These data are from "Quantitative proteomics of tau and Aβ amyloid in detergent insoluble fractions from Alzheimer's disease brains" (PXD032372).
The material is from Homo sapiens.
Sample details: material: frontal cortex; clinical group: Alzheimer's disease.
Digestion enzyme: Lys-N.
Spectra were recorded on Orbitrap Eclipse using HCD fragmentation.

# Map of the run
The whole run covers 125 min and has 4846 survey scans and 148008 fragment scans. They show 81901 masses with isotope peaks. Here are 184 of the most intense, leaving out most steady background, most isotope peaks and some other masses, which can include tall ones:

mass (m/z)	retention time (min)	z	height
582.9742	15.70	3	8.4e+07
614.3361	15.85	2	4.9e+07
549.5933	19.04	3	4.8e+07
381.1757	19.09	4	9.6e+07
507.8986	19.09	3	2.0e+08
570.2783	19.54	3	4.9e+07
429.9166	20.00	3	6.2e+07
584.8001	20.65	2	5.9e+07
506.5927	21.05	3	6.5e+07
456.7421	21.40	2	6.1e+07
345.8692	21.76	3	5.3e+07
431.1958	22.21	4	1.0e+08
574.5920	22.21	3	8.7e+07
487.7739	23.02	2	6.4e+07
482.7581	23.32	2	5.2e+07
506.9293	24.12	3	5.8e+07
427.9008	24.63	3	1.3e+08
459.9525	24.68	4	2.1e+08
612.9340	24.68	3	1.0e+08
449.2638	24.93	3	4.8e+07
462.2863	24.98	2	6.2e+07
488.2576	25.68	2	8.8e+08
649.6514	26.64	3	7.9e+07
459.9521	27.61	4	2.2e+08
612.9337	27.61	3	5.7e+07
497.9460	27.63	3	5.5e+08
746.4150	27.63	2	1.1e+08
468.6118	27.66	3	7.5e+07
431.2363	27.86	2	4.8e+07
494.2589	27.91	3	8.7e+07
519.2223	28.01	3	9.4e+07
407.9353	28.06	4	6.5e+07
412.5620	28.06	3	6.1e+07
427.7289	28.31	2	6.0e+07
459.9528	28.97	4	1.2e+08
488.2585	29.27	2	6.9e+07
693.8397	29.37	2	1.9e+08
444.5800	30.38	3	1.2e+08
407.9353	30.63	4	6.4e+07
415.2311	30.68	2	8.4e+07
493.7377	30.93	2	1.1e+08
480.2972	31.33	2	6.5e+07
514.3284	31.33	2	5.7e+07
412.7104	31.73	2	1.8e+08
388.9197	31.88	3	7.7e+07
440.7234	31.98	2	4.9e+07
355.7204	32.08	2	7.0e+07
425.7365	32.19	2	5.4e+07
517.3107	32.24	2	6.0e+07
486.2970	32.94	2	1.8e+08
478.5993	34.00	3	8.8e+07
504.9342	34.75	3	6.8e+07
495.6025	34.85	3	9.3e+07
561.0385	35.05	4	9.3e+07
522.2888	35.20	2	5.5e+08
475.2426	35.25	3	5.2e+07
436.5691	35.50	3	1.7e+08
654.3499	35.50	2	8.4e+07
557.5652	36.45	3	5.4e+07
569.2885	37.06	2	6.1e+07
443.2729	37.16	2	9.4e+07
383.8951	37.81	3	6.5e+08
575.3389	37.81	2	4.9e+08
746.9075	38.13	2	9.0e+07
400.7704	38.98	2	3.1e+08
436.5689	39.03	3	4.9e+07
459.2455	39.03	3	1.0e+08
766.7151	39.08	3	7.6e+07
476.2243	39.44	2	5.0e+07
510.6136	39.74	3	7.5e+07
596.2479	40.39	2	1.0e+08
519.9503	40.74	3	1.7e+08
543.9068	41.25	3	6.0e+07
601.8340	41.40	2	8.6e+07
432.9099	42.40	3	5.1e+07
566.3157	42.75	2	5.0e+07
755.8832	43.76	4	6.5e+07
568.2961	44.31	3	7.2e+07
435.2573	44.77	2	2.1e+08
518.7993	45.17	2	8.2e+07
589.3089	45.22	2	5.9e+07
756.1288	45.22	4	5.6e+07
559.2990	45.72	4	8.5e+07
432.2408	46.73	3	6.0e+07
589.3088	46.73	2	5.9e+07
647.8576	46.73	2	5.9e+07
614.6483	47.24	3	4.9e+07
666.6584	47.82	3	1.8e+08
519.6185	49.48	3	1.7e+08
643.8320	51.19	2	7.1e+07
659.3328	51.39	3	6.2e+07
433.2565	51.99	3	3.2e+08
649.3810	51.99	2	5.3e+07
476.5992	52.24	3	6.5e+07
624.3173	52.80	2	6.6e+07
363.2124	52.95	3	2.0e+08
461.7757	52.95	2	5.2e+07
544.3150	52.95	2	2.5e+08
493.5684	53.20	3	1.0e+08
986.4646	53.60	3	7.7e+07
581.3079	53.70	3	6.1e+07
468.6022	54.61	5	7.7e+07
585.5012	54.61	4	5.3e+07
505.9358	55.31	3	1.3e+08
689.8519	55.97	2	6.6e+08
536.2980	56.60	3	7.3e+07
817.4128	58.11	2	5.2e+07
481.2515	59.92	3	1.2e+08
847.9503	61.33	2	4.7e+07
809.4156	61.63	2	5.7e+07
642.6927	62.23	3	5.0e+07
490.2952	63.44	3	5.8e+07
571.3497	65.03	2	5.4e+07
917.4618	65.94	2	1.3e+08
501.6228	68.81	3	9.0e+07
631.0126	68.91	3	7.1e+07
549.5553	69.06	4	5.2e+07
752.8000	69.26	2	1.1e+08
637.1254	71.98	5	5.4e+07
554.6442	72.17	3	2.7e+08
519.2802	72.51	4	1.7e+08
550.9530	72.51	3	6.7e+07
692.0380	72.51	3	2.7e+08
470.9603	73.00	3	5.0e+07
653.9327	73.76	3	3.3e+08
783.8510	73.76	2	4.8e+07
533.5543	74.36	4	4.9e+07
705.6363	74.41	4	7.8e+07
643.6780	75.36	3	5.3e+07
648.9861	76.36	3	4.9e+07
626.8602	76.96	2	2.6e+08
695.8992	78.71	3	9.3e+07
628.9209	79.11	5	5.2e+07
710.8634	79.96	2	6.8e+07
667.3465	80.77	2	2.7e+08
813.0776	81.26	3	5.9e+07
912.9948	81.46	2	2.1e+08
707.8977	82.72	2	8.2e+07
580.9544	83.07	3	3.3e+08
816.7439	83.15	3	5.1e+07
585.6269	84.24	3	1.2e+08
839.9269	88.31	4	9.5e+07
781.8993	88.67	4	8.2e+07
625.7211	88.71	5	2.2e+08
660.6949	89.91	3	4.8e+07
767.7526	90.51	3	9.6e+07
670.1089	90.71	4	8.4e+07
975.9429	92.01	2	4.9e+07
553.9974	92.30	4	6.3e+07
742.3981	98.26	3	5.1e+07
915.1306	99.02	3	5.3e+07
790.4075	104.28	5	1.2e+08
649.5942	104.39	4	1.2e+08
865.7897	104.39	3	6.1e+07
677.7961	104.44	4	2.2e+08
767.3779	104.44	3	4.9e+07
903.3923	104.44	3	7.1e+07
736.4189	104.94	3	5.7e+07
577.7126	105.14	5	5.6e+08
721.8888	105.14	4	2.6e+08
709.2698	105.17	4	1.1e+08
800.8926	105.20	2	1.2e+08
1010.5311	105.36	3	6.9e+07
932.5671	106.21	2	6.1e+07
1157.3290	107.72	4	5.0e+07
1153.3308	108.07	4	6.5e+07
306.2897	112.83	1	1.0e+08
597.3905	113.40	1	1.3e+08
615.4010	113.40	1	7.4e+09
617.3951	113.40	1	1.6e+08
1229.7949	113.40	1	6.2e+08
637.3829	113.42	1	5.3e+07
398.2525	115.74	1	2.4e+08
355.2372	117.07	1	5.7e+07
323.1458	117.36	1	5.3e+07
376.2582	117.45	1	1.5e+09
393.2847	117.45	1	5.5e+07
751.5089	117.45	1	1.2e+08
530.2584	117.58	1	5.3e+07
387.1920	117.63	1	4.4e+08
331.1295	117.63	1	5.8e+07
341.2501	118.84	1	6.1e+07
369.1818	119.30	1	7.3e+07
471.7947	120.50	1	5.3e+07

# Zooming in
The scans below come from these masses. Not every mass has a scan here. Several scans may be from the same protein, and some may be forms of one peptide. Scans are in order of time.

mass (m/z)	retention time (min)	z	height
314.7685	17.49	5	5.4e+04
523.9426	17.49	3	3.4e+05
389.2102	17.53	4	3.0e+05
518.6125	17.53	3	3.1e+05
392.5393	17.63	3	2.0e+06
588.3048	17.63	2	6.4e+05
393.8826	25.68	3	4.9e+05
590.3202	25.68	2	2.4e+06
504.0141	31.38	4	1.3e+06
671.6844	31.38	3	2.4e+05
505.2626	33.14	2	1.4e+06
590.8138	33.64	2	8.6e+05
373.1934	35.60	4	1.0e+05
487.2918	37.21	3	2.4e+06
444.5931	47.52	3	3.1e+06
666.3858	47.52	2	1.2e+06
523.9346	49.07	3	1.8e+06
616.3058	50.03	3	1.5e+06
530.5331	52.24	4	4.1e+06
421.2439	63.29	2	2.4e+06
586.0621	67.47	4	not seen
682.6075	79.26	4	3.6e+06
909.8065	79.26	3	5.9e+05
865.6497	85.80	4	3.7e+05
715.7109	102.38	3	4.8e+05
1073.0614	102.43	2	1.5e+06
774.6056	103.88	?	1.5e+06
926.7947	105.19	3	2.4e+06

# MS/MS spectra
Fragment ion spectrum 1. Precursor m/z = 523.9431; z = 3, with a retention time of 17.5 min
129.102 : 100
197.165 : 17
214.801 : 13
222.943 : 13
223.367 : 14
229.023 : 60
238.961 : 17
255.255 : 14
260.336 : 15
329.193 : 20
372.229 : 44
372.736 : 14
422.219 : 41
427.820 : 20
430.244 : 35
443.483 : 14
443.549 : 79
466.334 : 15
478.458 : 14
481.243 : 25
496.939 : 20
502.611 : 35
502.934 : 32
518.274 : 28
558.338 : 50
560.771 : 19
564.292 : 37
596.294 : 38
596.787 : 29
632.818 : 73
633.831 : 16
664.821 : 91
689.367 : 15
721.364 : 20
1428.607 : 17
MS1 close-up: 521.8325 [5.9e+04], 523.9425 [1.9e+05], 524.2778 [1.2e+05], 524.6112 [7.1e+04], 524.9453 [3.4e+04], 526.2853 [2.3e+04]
Fragment matches: y3 (329.19) | y7^2 (372.23) | y4 (430.24) | y12^3 (443.55) | y13^3 (481.24) | p-64^3 (502.61) | p-17^3 (518.27) | y5 (558.34) | y10^2 (560.77) | y11-64^2 (564.29) | y11^2 (596.29) | y12-64^2 (632.82) | y12^2 (664.82) | y13-64^2 (689.37) | y13^2 (721.36)
Rank 1: KIHADM[Oxidation]DGKKTPRG
Posterior probability: 99%
Protein: PH and SEC7 domain-containing protein 3 (PSD3, Q9NYI0)

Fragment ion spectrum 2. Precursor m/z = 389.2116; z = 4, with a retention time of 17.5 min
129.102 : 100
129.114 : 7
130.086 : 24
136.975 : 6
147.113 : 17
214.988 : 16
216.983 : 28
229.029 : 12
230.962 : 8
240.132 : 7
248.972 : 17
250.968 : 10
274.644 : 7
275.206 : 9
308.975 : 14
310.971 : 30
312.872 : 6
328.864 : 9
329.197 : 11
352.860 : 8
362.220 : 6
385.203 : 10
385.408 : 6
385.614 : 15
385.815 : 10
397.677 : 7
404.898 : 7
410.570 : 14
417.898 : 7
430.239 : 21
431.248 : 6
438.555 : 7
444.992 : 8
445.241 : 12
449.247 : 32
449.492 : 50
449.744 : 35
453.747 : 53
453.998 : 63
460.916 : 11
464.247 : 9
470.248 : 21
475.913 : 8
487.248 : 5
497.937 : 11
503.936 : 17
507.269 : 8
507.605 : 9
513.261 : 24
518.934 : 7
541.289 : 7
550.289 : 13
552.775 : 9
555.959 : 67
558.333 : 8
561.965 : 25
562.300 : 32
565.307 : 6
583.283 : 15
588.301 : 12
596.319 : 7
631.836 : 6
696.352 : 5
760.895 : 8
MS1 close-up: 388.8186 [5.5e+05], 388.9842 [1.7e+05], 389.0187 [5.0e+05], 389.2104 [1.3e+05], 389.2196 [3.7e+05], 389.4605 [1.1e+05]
Relative to scan 1, this peptide measures about 15.99 Da lighter. The peaks in common include that scan's y3, y4 and y5. Shifted by that mass, divided by the ion's charge: scan 1's y10^2 to 552.78, y11^2 to 588.30, y13^3 to 475.91.
Fragment matches: imm(R) (129.11) | b5-17^2 (274.64) | y3 (329.20) | b3-17 (362.22) | b7-17^2 (397.68) | y4 (430.24) | y13^3 (475.91) | y10^2 (552.78) | y5 (558.33) | b5 (565.31) | y11^2 (588.30) | b6 (696.35)
Rank 1: KIHADMDGKKTPRG
Posterior probability: 90%
Protein: PH and SEC7 domain-containing protein 3 (PSD3, Q9NYI0)

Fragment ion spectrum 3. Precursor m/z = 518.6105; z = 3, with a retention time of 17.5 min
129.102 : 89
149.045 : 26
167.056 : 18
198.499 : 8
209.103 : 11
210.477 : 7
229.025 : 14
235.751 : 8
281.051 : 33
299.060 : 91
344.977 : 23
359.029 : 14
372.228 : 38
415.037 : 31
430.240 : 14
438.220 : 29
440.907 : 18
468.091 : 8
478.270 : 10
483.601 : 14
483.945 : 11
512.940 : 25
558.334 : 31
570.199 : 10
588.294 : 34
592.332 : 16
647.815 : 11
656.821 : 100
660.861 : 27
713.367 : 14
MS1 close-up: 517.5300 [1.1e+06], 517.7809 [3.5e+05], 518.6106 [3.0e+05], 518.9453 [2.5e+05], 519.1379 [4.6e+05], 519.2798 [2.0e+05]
Same neutral mass as scan 2, in a different charge state and at about the same time. Recurring here: scan 2's y4, y5 and y11^2.
Fragment matches: y7^2 (372.23) | y4 (430.24) | y12^3 (438.22) | p-17^3 (512.94) | y5 (558.33) | y11^2 (588.29) | y12-18^2 (647.82) | y12^2 (656.82) | y13^2 (713.37)
Rank 1: KIHADMDGKKTPRG
Posterior probability: 90%
Protein: PH and SEC7 domain-containing protein 3 (PSD3, Q9NYI0)

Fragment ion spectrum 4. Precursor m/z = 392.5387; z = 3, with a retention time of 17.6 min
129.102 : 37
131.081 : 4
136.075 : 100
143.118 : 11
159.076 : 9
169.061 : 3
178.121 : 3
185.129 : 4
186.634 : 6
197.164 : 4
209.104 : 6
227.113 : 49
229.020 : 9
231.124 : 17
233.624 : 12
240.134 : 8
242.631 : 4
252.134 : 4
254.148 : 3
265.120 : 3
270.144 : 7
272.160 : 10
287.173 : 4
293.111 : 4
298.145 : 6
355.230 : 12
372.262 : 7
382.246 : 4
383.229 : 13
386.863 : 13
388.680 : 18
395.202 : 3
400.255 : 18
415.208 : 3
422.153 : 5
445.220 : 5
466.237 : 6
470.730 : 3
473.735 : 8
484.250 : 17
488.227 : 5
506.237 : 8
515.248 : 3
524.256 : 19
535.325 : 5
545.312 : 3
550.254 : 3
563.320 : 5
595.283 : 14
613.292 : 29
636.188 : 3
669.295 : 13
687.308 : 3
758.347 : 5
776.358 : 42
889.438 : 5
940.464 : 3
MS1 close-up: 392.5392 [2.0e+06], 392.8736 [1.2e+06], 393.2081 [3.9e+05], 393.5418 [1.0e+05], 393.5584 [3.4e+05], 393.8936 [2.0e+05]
Fragment matches: internal TG-28 (131.08) | imm(Y) (136.08) | internal TG (159.08) | y2-18 (209.10) | y2 (227.11) | y4-18^2 (233.62) | y4^2 (242.63) | internal TGI-18 (254.15) | internal YE-28 (265.12) | b3-17 (270.14) | internal TGI (272.16) | b3 (287.17) | internal YE (293.11) | y5-18^2 (298.15) | a4 (372.26) | b4-18 (382.25) | b4-17 (383.23) | p-17^3 (386.86) | y6^2 (388.68) | internal EKH (395.20) | b4 (400.26) | internal YEE (422.15) | y7^2 (445.22) | y4-18 (466.24) | y8^2 (473.74) | y4 (484.25) | y9-18^2 (515.25) | y9^2 (524.26) | a5 (535.33) | b5-18 (545.31) | internal YEEK (550.25) | b5 (563.32) | y5-18 (595.28) | y5 (613.29) | y6-18 (758.35) | y6 (776.36) | y7 (889.44)
Rank 1: KTGIYEEKHA
Posterior probability: 99%
Protein: Calnexin (CANX, P27824)

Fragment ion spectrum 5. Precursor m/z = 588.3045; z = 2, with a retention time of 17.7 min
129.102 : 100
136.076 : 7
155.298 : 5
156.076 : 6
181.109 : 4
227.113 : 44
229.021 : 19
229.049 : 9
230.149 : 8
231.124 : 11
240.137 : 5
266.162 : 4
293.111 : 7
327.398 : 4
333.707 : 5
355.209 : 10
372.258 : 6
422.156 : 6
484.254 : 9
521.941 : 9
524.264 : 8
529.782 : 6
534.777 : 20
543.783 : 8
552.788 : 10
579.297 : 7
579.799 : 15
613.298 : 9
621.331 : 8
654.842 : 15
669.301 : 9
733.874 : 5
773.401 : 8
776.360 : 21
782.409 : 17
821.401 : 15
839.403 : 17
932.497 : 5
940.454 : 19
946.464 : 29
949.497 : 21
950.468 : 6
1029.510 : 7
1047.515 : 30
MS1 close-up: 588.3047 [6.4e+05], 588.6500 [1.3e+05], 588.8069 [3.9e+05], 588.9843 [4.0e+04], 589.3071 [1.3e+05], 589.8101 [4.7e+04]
The same neutral mass as scan 4, in a different charge state and at about the same time. Shared peaks include scan 4's y2, y4, y5, y6 and y9^2.
Fragment matches: imm(Y) (136.08) | y2 (227.11) | b2 (230.15) | internal KH (266.16) | y3 (355.21) | internal YEE (422.16) | y4 (484.25) | y9^2 (524.26) | b9-18^2 (534.78) | b9^2 (543.78) | p-18^2 (579.30) | p-17^2 (579.80) | y5 (613.30) | y6 (776.36) | b7 (821.40) | y8 (946.46) | b8 (949.50) | y9-18 (1029.51) | y9 (1047.52)
Rank 1: KTGIYEEKHA
Posterior probability: 99%
Protein: Calnexin (CANX, P27824)

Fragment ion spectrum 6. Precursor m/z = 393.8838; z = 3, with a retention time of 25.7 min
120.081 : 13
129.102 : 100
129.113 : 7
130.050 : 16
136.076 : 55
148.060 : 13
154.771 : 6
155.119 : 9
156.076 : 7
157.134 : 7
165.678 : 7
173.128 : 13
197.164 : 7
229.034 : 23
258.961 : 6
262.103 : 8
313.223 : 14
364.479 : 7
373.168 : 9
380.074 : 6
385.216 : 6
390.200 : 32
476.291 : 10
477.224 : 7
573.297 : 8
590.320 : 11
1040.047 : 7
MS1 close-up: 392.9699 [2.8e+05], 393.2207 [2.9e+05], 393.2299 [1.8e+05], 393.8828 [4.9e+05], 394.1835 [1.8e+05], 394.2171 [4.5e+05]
Fragment matches: y1-18 (130.05) | imm(Y) (136.08) | y1 (148.06) | y2 (262.10) | b3 (313.22) | y3-17 (373.17) | y3 (390.20) | b4 (476.29) | b5-17 (573.30) | b5 (590.32)
Rank 1: KALYNSIKNE
Posterior probability: 99%
Protein: PH and SEC7 domain-containing protein 3 (PSD3, Q9NYI0)

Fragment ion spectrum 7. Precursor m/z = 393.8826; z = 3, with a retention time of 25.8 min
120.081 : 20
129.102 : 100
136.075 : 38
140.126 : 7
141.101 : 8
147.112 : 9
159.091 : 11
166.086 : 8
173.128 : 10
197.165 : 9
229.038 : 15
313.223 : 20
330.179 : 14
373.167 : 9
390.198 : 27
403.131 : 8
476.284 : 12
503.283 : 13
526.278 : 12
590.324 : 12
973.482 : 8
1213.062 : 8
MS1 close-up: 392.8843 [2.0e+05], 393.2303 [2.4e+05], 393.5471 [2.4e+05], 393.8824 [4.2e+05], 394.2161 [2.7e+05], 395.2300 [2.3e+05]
Same precursor as scan 6 and at about the same time. Shared peaks include that scan's b3, b4, b5 and y3.
Fragment matches: imm(Y) (136.08) | b3 (313.22) | b6-18^2 (330.18) | y3-17 (373.17) | y3 (390.20) | b4 (476.28) | y4 (503.28) | y9^2 (526.28) | b5 (590.32)
Rank 1: KALYNSIKNE
Posterior probability: 99%
Protein: PH and SEC7 domain-containing protein 3 (PSD3, Q9NYI0)

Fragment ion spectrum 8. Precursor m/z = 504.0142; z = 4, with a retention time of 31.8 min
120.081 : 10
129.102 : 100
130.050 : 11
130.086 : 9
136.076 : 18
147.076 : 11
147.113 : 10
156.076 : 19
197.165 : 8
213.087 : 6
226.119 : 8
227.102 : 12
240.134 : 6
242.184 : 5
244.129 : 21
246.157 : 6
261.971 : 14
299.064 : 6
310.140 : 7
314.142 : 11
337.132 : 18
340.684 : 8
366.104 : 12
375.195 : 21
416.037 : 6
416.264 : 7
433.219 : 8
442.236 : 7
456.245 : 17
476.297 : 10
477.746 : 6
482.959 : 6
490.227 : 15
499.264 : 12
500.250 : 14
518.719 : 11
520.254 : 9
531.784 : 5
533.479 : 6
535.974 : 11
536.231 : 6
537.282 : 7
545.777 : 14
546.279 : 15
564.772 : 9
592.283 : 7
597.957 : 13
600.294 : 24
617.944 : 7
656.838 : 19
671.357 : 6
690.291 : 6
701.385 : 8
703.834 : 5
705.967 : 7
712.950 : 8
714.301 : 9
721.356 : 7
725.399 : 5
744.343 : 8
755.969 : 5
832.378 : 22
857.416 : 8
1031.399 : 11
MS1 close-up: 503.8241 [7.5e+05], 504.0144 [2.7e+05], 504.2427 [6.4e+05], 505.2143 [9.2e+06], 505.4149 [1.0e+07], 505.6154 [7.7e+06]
Fragment matches: b2-18^2 (120.08) | y1-18 (129.10) | y1-17 (130.09) | imm(Y) (136.08) | y1 (147.11) | b2-17 (240.13) | y2-18 (244.13) | internal PPD (310.14) | y4 (456.25) | b9-17^2 (499.26) | y8^2 (500.25) | y9^2 (564.77) | y10^2 (600.29) | y11^2 (656.84) | b6 (701.39) | y12^2 (721.36)
Rank 1: KQITTELAEHRSYPPDK
Posterior probability: 90%
Protein: PH and SEC7 domain-containing protein 3 (PSD3, Q9NYI0)

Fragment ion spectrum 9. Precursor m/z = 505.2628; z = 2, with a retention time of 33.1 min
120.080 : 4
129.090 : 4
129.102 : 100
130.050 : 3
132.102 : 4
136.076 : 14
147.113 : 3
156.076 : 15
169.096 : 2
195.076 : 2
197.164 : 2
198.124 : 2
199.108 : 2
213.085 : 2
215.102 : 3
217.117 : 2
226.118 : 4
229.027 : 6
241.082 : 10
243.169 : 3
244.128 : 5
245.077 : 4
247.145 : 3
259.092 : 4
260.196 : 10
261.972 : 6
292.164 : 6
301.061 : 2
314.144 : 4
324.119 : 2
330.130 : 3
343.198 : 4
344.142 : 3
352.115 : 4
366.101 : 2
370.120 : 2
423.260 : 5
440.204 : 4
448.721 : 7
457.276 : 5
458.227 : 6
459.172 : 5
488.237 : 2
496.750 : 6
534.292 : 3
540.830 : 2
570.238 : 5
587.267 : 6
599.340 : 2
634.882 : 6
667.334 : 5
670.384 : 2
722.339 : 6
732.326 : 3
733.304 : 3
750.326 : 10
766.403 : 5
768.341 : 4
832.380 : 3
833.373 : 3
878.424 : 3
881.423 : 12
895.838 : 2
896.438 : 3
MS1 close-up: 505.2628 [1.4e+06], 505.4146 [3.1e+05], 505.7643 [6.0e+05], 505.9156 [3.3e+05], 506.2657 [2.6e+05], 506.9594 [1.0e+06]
Fragment matches: y1 (132.10) | imm(Y) (136.08) | b2-18 (226.12) | y2-17 (243.17) | b2 (244.13) | y2 (260.20) | internal DVD (330.13) | b3 (343.20) | y3 (423.26) | b4 (458.23) | internal DVDE (459.17) | p-17^2 (496.75) | y4-18 (534.29) | b5-17 (570.24) | b5 (587.27) | y5 (667.33) | a6 (722.34) | b6-18 (732.33) | b6-17 (733.30) | b6 (750.33) | y6 (766.40) | b7 (878.42) | y7 (881.42)
Rank 1: KDVDEYKL
Posterior probability: 99%
Protein: PH and SEC7 domain-containing protein 3 (PSD3, Q9NYI0)

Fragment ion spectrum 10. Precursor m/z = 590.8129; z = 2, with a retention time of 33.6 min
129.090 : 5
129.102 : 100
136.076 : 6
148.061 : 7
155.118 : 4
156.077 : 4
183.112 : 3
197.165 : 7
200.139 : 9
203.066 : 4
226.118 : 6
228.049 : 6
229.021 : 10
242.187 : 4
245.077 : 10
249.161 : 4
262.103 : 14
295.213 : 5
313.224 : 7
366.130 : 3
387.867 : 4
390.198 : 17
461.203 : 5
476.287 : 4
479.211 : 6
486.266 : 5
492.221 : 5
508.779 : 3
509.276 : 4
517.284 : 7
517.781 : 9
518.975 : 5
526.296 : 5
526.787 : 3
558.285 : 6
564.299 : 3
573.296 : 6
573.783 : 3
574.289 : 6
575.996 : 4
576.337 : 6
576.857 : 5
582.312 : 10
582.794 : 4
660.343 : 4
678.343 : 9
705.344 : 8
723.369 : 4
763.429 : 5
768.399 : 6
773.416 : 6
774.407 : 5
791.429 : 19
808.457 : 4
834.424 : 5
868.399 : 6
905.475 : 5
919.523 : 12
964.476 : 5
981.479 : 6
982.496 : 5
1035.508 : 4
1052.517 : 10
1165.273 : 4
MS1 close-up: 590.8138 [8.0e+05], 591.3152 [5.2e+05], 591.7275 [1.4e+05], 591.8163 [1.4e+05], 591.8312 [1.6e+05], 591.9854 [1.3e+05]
Against scan 6, the neutral mass is about 0.98 Da heavier. The peaks in common include that scan's b3, b4, y1, y2 and y3.
Fragment matches: imm(Y) (136.08) | y1 (148.06) | b2-17 (183.11) | b2 (200.14) | internal N[Deamidated]S (203.07) | internal IK (242.19) | y2-17 (245.08) | y2 (262.10) | b3-18 (295.21) | b3 (313.22) | internal YN[Deamidated]S (366.13) | y3 (390.20) | b4 (476.29) | internal LYN[Deamidated]S (479.21) | b9-17^2 (508.78) | b9-17^2 13C (509.28) | b9^2 (517.28) | b9^2 13C (517.78) | b5-18 (573.30) | b5-17 (574.29) | b6-18 (660.34) | b6 (678.34) | y6 (705.34) | a7 (763.43) | b7-18 (773.42) | b7-17 (774.41) | b7 (791.43) | y7 (868.40) | b8 (919.52) | y8 (981.48) | y9-17 (1035.51) | y9 (1052.52)
Rank 1: KALYN[Deamidated]SIKNE
Posterior probability: 98%
Protein: PH and SEC7 domain-containing protein 3 (PSD3, Q9NYI0)

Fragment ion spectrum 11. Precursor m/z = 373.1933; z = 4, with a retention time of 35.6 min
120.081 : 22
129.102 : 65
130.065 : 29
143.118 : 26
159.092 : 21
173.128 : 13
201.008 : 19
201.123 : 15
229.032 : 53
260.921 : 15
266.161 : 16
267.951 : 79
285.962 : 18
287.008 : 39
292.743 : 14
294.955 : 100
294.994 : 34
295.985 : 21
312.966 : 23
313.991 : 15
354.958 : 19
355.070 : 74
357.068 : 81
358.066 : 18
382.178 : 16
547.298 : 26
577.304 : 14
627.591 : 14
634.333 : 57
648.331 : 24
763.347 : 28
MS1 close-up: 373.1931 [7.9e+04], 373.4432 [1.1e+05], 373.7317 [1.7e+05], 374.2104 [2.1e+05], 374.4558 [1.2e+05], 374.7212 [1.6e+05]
Fragment matches: y1-18 (129.10) | imm(W) (159.09) | y6^2 (382.18) | y5 (648.33) | y6 (763.35)
Rank 1: KLEWAVDDEEKK
Posterior probability: 60%
Runners-up: anything else, 40%
Protein: PH and SEC7 domain-containing protein 3 (PSD3, Q9NYI0), if the peptide is right

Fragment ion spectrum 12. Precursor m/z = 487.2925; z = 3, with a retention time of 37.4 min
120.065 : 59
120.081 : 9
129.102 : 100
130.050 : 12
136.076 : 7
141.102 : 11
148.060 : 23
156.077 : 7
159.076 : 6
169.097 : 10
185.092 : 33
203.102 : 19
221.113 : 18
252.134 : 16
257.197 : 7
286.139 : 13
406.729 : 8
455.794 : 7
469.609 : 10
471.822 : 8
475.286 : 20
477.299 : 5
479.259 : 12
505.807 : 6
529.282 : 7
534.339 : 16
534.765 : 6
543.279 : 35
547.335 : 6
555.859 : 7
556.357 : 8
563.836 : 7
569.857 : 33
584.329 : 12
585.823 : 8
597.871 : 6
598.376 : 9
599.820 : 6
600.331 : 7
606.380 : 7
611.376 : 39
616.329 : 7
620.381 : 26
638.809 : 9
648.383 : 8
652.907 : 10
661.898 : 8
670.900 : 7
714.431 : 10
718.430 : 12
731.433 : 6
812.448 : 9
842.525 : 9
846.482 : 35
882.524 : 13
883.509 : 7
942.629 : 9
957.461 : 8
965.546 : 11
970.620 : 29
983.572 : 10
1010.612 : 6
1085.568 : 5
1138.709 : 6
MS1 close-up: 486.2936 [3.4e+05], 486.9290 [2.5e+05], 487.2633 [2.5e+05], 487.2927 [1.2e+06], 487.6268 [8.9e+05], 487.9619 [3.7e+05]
Fragment matches: y1 (120.07) | imm(F) (120.08) | b2^2 (129.10) | internal PA-28 (141.10) | internal PA (169.10) | y2-18 (203.10) | y2 (221.11) | b2 (257.20) | b8-17^2 (477.30) | b9^2 (534.34) | b10^2 (569.86) | b11-18^2 (611.38) | b11^2 (620.38) | b12-18^2 (661.90) | b12^2 (670.90) | a8 (942.63) | b8 (970.62) | b10 (1138.71)
Rank 1: KKFSRPLLPATTT
Posterior probability: 99%
Protein: PH and SEC7 domain-containing protein 3 (PSD3, Q9NYI0)

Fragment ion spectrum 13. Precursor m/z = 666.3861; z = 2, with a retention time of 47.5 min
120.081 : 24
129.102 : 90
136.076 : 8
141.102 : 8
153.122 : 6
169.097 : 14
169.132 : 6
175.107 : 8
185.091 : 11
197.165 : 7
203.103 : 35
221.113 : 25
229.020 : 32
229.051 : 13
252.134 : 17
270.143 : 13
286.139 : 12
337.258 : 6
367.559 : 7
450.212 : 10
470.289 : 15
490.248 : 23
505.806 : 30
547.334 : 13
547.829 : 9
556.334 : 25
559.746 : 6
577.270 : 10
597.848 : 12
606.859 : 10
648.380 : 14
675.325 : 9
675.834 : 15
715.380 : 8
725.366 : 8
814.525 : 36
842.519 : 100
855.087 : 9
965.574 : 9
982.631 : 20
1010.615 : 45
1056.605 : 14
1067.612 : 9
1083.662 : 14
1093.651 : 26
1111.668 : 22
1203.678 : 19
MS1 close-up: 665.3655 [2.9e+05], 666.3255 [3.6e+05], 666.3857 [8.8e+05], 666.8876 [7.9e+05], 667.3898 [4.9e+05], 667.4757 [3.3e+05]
Compared with scan 12, the neutral mass is about 128.10 Da lighter. Recurring here: that scan's y2. Shifted by that mass, divided by the ion's charge: that scan's b8 to 842.52 (b7 here), b9^2 to 470.29 (b8^2 here), b10 to 1010.62 (b9 here), b10^2 to 505.81 (b9^2 here), b11^2 to 556.33 (b10^2 here).
Fragment matches: imm(F) (120.08) | internal PA-28 (141.10) | internal PA (169.10) | y2-18 (203.10) | y2 (221.11) | internal PAT-18 (252.13) | internal PAT (270.14) | b8^2 (470.29) | y5 (490.25) | b9^2 (505.81) | b10-18^2 (547.33) | b10-17^2 (547.83) | b10^2 (556.33) | b11-18^2 (597.85) | b11^2 (606.86) | a7 (814.53) | b7 (842.52) | b9 (1010.62) | y10 (1056.61) | a10 (1083.66) | b10-18 (1093.65) | b10 (1111.67) | y11 (1203.68)
Rank 1: KFSRPLLPATTT
Posterior probability: 99%
Protein: PH and SEC7 domain-containing protein 3 (PSD3, Q9NYI0)

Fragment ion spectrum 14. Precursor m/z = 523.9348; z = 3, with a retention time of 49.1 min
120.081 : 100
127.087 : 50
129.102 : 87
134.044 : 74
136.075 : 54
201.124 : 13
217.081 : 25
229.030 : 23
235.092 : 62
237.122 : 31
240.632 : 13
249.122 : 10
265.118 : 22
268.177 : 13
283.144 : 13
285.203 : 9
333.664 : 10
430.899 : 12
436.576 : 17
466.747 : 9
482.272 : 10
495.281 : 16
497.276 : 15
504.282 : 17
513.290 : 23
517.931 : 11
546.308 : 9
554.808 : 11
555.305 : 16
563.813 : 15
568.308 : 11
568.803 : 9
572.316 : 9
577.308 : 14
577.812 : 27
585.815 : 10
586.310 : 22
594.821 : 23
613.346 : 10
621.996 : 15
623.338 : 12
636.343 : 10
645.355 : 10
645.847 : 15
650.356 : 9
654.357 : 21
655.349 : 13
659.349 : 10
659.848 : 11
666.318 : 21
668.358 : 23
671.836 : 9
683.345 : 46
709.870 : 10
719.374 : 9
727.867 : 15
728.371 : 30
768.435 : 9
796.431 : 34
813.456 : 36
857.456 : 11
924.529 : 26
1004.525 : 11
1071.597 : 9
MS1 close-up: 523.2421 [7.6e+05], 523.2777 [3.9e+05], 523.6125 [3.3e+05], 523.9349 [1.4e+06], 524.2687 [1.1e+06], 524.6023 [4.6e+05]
Fragment matches: imm(F) (120.08) | y1 (134.04) | imm(Y) (136.08) | y2-18 (217.08) | y2 (235.09) | internal TY-28 (237.12) | b4-17^2 (240.63) | internal FT (249.12) | internal TY (265.12) | b2-17 (268.18) | b2 (285.20) | b6-17^2 (333.66) | b9-18^2 (504.28) | b9^2 (513.29) | p-18^3 (517.93) | b10-18^2 (585.82) | b10-17^2 (586.31) | b10^2 (594.82) | a6 (655.35) | b11-18^2 (659.35) | b11-17^2 (659.85) | b6-17 (666.32) | b11^2 (668.36) | b6 (683.35) | b12-18^2 (709.87) | a7 (768.44) | b7 (796.43) | b8 (924.53)
Rank 1: KRPDADLKTYFTD
Posterior probability: 99%
Protein: Calnexin (CANX, P27824)

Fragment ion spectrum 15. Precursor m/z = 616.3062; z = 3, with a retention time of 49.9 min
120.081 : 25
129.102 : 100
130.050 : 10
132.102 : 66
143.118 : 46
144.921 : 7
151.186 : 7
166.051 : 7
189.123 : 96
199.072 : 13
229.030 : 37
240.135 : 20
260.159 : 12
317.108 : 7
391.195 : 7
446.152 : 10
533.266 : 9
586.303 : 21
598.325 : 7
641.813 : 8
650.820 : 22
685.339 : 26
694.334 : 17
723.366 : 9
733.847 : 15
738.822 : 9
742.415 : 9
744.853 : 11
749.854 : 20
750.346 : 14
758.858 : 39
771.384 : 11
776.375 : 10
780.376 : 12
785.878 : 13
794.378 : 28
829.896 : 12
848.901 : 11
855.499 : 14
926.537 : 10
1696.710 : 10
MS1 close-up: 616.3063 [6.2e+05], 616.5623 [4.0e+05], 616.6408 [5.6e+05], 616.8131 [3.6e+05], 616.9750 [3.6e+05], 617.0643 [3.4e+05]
Fragment matches: y1 (132.10) | y2 (189.12) | b2-18 (240.14) | y3 (260.16) | internal SND (317.11) | internal SNDE (446.15) | b11^2 (586.30) | b12-18^2 (641.81) | b12^2 (650.82) | b13-18^2 (685.34) | b13^2 (694.33) | b7 (742.42) | b14-18^2 (749.85) | b14-17^2 (750.35) | b14^2 (758.86) | b15-17^2 (785.88) | b15^2 (794.38) | b16^2 (829.90) | b8 (855.50)
Rank 1: KEGGKELLSNDESEAAGL
Posterior probability: 99%
Protein: PH and SEC7 domain-containing protein 3 (PSD3, Q9NYI0)

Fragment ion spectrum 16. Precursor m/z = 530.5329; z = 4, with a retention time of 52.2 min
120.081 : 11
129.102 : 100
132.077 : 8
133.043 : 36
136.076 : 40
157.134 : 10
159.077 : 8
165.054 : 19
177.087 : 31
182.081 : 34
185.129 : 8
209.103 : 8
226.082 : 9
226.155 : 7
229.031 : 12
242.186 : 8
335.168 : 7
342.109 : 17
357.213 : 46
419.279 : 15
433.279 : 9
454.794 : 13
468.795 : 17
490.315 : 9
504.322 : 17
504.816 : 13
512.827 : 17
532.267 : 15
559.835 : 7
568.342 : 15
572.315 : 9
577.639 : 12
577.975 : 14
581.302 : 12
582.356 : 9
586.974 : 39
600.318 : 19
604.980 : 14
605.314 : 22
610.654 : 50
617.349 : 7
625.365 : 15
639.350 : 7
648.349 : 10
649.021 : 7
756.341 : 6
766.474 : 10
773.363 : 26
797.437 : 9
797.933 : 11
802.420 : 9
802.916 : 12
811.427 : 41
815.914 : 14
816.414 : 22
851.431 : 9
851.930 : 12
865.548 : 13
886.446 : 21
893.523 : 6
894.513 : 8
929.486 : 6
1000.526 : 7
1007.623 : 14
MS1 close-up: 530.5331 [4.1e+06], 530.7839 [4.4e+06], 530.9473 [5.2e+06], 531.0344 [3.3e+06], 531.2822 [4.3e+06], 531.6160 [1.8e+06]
Fragment matches: y2-18 (159.08) | y2 (177.09) | b16^3 (586.97) | b11^2 (600.32) | b17^3 (610.65) | b18^3 (648.35) | b7-17 (756.34) | b7 (773.36) | b15-18^2 (802.42) | b15-17^2 (802.92) | b15^2 (811.43) | y16-18^2 (851.43) | y16-17^2 (851.93) | b8 (886.45)
Rank 1: KALSEEDLKNAVSVHHALAS
Posterior probability: 90%
Protein: PH and SEC7 domain-containing protein 3 (PSD3, Q9NYI0)
Another precursor seems to contribute: KLDPKIAVAAQNC[Carbamidomethyl]Y (3+, m/z 530.95): y1 (182.08) | b2 (242.19) | y2 (342.11) | b3 (357.21) | b5 (582.36) | b8 (865.55) | b10 (1007.62)

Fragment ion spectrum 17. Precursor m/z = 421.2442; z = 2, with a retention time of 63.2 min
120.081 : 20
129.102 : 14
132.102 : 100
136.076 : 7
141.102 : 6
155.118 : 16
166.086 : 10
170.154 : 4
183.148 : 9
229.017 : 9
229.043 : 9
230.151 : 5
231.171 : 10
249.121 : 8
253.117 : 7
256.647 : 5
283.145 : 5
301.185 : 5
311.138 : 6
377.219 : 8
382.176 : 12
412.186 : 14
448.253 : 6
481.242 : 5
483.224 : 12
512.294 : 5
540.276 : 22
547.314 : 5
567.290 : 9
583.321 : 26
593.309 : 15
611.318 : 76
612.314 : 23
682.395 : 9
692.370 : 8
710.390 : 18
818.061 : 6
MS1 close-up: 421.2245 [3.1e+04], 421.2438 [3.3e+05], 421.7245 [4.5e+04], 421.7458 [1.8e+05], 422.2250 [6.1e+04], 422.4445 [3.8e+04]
Fragment matches: imm(F) (120.08) | y1 (132.10) | imm(Y) (136.08) | b2 (230.15) | y2 (231.17) | internal FY-28 (283.15) | internal FY (311.14) | b3 (377.22) | internal FYA (382.18) | internal TFY (412.19) | internal TFYA (483.22) | b4 (540.28) | a5 (583.32) | b5-18 (593.31) | b5 (611.32) | a6 (682.40) | b6-18 (692.37) | b6 (710.39)
Rank 1: KTFYAVL
Posterior probability: 90%
Protein: PH and SEC7 domain-containing protein 3 (PSD3, Q9NYI0)

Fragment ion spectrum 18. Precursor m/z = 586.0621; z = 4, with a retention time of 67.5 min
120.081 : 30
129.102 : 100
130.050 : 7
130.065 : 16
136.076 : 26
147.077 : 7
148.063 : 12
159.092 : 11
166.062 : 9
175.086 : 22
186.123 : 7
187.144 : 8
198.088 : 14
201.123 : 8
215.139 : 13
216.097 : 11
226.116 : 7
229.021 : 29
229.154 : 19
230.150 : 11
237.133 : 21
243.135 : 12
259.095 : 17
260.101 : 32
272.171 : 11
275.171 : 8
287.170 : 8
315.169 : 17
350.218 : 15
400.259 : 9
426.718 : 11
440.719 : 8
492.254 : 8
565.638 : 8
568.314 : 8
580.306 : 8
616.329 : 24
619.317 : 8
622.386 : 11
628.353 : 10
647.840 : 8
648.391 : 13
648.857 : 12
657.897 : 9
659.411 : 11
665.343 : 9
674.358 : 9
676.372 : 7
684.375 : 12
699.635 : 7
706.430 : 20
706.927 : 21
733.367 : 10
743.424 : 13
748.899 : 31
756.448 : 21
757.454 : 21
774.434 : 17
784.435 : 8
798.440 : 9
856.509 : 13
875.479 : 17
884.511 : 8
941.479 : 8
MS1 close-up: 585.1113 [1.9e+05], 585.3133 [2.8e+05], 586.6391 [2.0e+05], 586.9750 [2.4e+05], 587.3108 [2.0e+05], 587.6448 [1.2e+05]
Fragment matches: imm(Y) (136.08) | imm(W) (159.09) | y2 (272.17) | y5^2 (350.22) | y3 (400.26) | y10^2 (616.33) | b11^2 (647.84) | y6 (756.45) | y7 (884.51) | y16-17^2 (941.48)
Rank 1: KWKPPMIDNPSYQGIWKPR
Posterior probability: 90%
Protein: Calnexin (CANX, P27824)

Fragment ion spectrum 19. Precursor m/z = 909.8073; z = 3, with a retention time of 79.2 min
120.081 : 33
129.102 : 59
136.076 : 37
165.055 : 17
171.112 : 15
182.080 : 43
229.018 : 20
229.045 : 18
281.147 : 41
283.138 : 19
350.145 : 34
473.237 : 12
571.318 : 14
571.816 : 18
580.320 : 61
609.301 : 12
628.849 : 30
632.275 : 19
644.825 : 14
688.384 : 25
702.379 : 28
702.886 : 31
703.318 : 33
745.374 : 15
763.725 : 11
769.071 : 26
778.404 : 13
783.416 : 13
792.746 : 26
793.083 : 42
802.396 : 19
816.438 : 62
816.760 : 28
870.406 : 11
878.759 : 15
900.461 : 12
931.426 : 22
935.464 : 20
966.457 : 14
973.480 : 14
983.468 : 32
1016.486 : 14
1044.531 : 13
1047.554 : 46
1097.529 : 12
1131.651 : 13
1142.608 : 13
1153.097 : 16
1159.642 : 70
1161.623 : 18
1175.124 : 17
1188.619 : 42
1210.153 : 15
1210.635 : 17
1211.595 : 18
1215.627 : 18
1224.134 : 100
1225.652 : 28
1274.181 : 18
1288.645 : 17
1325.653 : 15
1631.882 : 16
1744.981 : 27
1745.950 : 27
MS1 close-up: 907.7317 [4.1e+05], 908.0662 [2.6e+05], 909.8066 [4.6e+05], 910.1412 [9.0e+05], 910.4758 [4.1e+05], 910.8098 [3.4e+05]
Fragment matches: imm(F) (120.08) | imm(Y) (136.08) | internal IG (171.11) | y1 (182.08) | y2 (281.15) | internal PNA (283.14) | internal PHD (350.15) | internal PFLD (473.24) | b11-18^2 (571.32) | b11-17^2 (571.82) | b11^2 (580.32) | b12^2 (628.85) | internal PHDPNA (632.28) | b13^2 (702.38) | b13^2 13C (702.89) | b15^2 (816.44) | y9 (983.47) | b19^2 (1047.55) | a11 (1131.65) | b11-17 (1142.61) | b21^2 (1153.10) | b11 (1159.64) | b22^2 (1188.62) | b23-17^2 (1215.63) | b23^2 (1224.13) | b15 (1631.88) | b16 (1744.98)
Rank 1: KTISRIGSTTNPFLDIPHDPNAAVY
Posterior probability: 90%
Protein: PH and SEC7 domain-containing protein 3 (PSD3, Q9NYI0)

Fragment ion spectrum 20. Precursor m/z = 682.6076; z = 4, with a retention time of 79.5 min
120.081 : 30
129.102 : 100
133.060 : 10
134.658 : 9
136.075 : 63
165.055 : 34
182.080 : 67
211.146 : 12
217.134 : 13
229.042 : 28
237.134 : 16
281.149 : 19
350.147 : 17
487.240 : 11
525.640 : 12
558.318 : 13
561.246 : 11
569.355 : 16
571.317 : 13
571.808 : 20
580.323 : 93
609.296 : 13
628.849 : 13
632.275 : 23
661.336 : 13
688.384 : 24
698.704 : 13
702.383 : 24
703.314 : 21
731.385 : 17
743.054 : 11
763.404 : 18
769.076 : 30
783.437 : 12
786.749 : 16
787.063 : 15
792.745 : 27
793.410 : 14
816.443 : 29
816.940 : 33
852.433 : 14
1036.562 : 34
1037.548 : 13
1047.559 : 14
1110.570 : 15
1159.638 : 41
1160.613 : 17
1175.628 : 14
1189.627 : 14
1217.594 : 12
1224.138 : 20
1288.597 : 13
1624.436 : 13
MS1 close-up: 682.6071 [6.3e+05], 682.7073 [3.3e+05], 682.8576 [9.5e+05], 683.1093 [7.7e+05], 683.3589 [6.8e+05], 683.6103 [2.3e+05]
The same neutral mass as scan 19, in a different charge state and at about the same time. Shared peaks include that scan's b11^2, b12^2, b13^2, b15^2, b19^2, b23^2, y1 and y2.
Fragment matches: imm(F) (120.08) | imm(Y) (136.08) | y1 (182.08) | internal IP (211.15) | y2 (281.15) | internal PHD (350.15) | b11-18^2 (571.32) | b11-17^2 (571.81) | b11^2 (580.32) | b12^2 (628.85) | internal PHDPNA (632.28) | b19^3 (698.70) | b13^2 (702.38) | b22^3 (792.75) | b15^2 (816.44) | b15^2 13C (816.94) | b19^2 (1047.56) | b11 (1159.64) | b23^2 (1224.14)
Rank 1: KTISRIGSTTNPFLDIPHDPNAAVY
Posterior probability: 90%
Protein: PH and SEC7 domain-containing protein 3 (PSD3, Q9NYI0)

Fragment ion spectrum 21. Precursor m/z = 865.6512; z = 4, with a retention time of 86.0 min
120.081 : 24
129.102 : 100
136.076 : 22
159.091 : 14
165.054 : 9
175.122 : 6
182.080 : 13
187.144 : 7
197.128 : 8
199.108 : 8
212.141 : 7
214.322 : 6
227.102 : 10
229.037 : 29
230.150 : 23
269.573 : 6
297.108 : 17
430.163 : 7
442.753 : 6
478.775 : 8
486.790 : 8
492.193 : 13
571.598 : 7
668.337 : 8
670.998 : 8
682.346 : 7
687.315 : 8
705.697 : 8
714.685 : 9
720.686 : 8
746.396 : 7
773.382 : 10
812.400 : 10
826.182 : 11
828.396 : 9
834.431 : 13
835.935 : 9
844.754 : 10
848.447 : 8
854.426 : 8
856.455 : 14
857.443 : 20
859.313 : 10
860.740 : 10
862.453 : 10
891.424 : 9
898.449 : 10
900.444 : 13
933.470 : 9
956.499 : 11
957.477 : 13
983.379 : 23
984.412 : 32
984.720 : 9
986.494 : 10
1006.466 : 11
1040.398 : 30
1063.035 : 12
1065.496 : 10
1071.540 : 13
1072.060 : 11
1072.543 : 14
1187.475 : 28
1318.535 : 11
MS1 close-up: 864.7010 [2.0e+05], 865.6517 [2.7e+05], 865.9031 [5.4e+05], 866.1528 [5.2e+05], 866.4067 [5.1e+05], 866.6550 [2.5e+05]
Fragment matches: imm(F) (120.08) | imm(Y) (136.08) | y1 (182.08) | b2-18 (212.14) | b2 (230.15) | y2 (297.11) | y8^2 (492.19) | b14^2 (834.43) | y8 (983.38) | y9 (1040.40) | b18-17^2 (1063.04) | b18^2 (1071.54) | y10 (1187.48)
Rank 1: KTPELNLDQFHDKTPYTIMFGPDKC[Carbamidomethyl]GEDY
Posterior probability: 90%
Protein: Calnexin (CANX, P27824)

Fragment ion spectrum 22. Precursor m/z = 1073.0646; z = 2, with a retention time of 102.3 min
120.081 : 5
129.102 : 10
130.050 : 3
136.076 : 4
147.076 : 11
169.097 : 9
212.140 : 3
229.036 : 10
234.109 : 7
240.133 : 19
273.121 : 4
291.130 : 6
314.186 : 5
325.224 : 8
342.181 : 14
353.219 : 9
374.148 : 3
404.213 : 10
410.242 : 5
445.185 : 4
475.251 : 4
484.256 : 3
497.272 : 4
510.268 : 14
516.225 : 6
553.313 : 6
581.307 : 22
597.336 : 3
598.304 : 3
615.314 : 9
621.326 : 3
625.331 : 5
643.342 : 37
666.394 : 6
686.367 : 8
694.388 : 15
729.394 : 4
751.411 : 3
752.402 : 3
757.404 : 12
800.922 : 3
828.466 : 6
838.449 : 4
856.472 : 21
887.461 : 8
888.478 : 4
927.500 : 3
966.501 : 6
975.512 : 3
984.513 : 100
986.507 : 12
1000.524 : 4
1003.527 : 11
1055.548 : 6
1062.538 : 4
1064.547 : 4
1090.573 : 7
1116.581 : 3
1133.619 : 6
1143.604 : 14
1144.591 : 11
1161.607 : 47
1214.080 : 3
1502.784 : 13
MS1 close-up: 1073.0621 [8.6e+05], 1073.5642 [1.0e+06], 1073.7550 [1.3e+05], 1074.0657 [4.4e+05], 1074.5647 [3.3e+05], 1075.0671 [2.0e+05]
Fragment matches: imm(F) (120.08) | y1-17 (130.05) | y1 (147.08) | internal AP (169.10) | y2 (234.11) | internal PAA (240.13) | y3-18 (273.12) | y3 (291.13) | internal PPF (342.18) | internal PAAI (353.22) | internal NC[Carbamidomethyl]V (374.15) | y4 (404.21) | internal PAAIG (410.24) | internal NC[Carbamidomethyl]VA (445.19) | y5 (475.25) | internal PFPAA (484.26) | internal PAAIGS (497.27) | internal PPFPA (510.27) | b11^2 (581.31) | internal PFPAAI (597.34) | b5-17 (598.30) | b12-17^2 (621.33) | y7-18 (625.33) | y7 (643.34) | b6 (686.37) | b7 (757.40) | b8 (856.47) | y9 (887.46) | y10-18 (966.50) | y10 (984.51) | b9-17 (986.51) | y11 (1055.55) | p-17^2 (1064.55) | b10 (1090.57) | a11 (1133.62) | b11-18 (1143.60) | b11-17 (1144.59) | b11 (1161.61) | b14 (1502.78)
Rank 1: KINC[Carbamidomethyl]VAAVFSAPPFPAAIGSQ
Posterior probability: 99%
Protein: PH and SEC7 domain-containing protein 3 (PSD3, Q9NYI0)

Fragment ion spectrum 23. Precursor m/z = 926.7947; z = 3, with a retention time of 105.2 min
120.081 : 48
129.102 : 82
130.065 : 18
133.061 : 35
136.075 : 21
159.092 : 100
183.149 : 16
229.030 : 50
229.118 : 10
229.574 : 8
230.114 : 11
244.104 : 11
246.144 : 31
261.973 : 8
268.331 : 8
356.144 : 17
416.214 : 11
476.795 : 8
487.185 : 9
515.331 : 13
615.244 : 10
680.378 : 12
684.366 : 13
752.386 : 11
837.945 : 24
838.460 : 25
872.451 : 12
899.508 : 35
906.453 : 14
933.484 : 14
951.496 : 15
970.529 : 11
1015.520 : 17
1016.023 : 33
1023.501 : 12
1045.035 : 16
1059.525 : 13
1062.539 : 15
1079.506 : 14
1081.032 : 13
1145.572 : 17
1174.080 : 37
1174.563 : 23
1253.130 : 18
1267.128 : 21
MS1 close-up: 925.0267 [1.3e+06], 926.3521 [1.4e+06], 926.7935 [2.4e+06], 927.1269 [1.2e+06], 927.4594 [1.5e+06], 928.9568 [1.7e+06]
Fragment matches: imm(F) (120.08) | y1 (133.06) | imm(W) (159.09) | y2-17 (229.12) | internal TQ (230.11) | y2 (246.14) | internal PEE (356.14) | b4 (416.21) | internal PEEM (487.19) | internal PEEMQ (615.24) | b11^2 (680.38) | b14^2 (838.46) | b16^2 (951.50) | b8 (970.53) | b17^2 (1016.02) | b19^2 (1145.57) | b20^2 (1174.08) | b21^2 (1267.13)
Rank 1: KTADWRVLLFQ[Deamidated]TQSPEEMQGWIN
Posterior probability: 70%
Runners-up: KTADWRVLLFQTQ[Deamidated]SPEEMQGWIN, 5%; anything else, 25%
The doubt is over which residue is modified.
Protein: PH and SEC7 domain-containing protein 3 (PSD3, Q9NYI0), if the peptide is right

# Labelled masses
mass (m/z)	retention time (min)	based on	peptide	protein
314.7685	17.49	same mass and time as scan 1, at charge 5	KIHADM[Oxidation]DGKKTPRG	PSD3
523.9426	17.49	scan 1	KIHADM[Oxidation]DGKKTPRG	PSD3
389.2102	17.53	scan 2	KIHADMDGKKTPRG	PSD3
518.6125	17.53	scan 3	KIHADMDGKKTPRG	PSD3
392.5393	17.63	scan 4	KTGIYEEKHA	CANX
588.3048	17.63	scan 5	KTGIYEEKHA	CANX
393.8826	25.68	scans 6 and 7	KALYNSIKNE	PSD3
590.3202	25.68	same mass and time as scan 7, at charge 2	KALYNSIKNE	PSD3
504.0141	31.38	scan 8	KQITTELAEHRSYPPDK	PSD3
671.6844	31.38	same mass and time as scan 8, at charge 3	KQITTELAEHRSYPPDK	PSD3
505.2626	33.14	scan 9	KDVDEYKL	PSD3
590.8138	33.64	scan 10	KALYN[Deamidated]SIKNE	PSD3
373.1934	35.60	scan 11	KLEWAVDDEEKK (uncertain)	PSD3, if the peptide is right
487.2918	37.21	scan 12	KKFSRPLLPATTT	PSD3
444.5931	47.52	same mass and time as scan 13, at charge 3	KFSRPLLPATTT	PSD3
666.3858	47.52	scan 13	KFSRPLLPATTT	PSD3
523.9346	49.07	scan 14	KRPDADLKTYFTD	CANX
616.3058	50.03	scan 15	KEGGKELLSNDESEAAGL	PSD3
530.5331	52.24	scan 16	KALSEEDLKNAVSVHHALAS	PSD3
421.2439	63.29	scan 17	KTFYAVL	PSD3
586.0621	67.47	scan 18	KWKPPMIDNPSYQGIWKPR	CANX
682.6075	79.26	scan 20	KTISRIGSTTNPFLDIPHDPNAAVY	PSD3
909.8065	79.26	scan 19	KTISRIGSTTNPFLDIPHDPNAAVY	PSD3
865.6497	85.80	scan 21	KTPELNLDQFHDKTPYTIMFGPDKC[Carbamidomethyl]GEDY	CANX
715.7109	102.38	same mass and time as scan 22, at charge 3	KINC[Carbamidomethyl]VAAVFSAPPFPAAIGSQ	PSD3
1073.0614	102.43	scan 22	KINC[Carbamidomethyl]VAAVFSAPPFPAAIGSQ	PSD3
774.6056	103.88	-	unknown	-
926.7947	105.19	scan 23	KTADWRVLLFQ[Deamidated]TQSPEEMQGWIN (uncertain)	PSD3, if the peptide is right

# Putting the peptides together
- Scans 1, 2, 3, 6, 7, 8, 9, 10, 12, 13, 15, 16, 17, 19, 20 and 22: 11 peptides of PH and SEC7 domain-containing protein 3 (PSD3, Q9NYI0). These scans cover residues 725-734, 763-787, 795-808, 813-819, 835-854, 892-925, 941-957, 962-969 and 989-1006 of its 1048 residues. Scans 11 and 23 may belong here too.
- Scans 4, 5, 14, 18 and 21: 4 peptides of Calnexin (CANX, P27824). These scans cover residues 170-198, 210-232 and 382-400 of its 592 residues.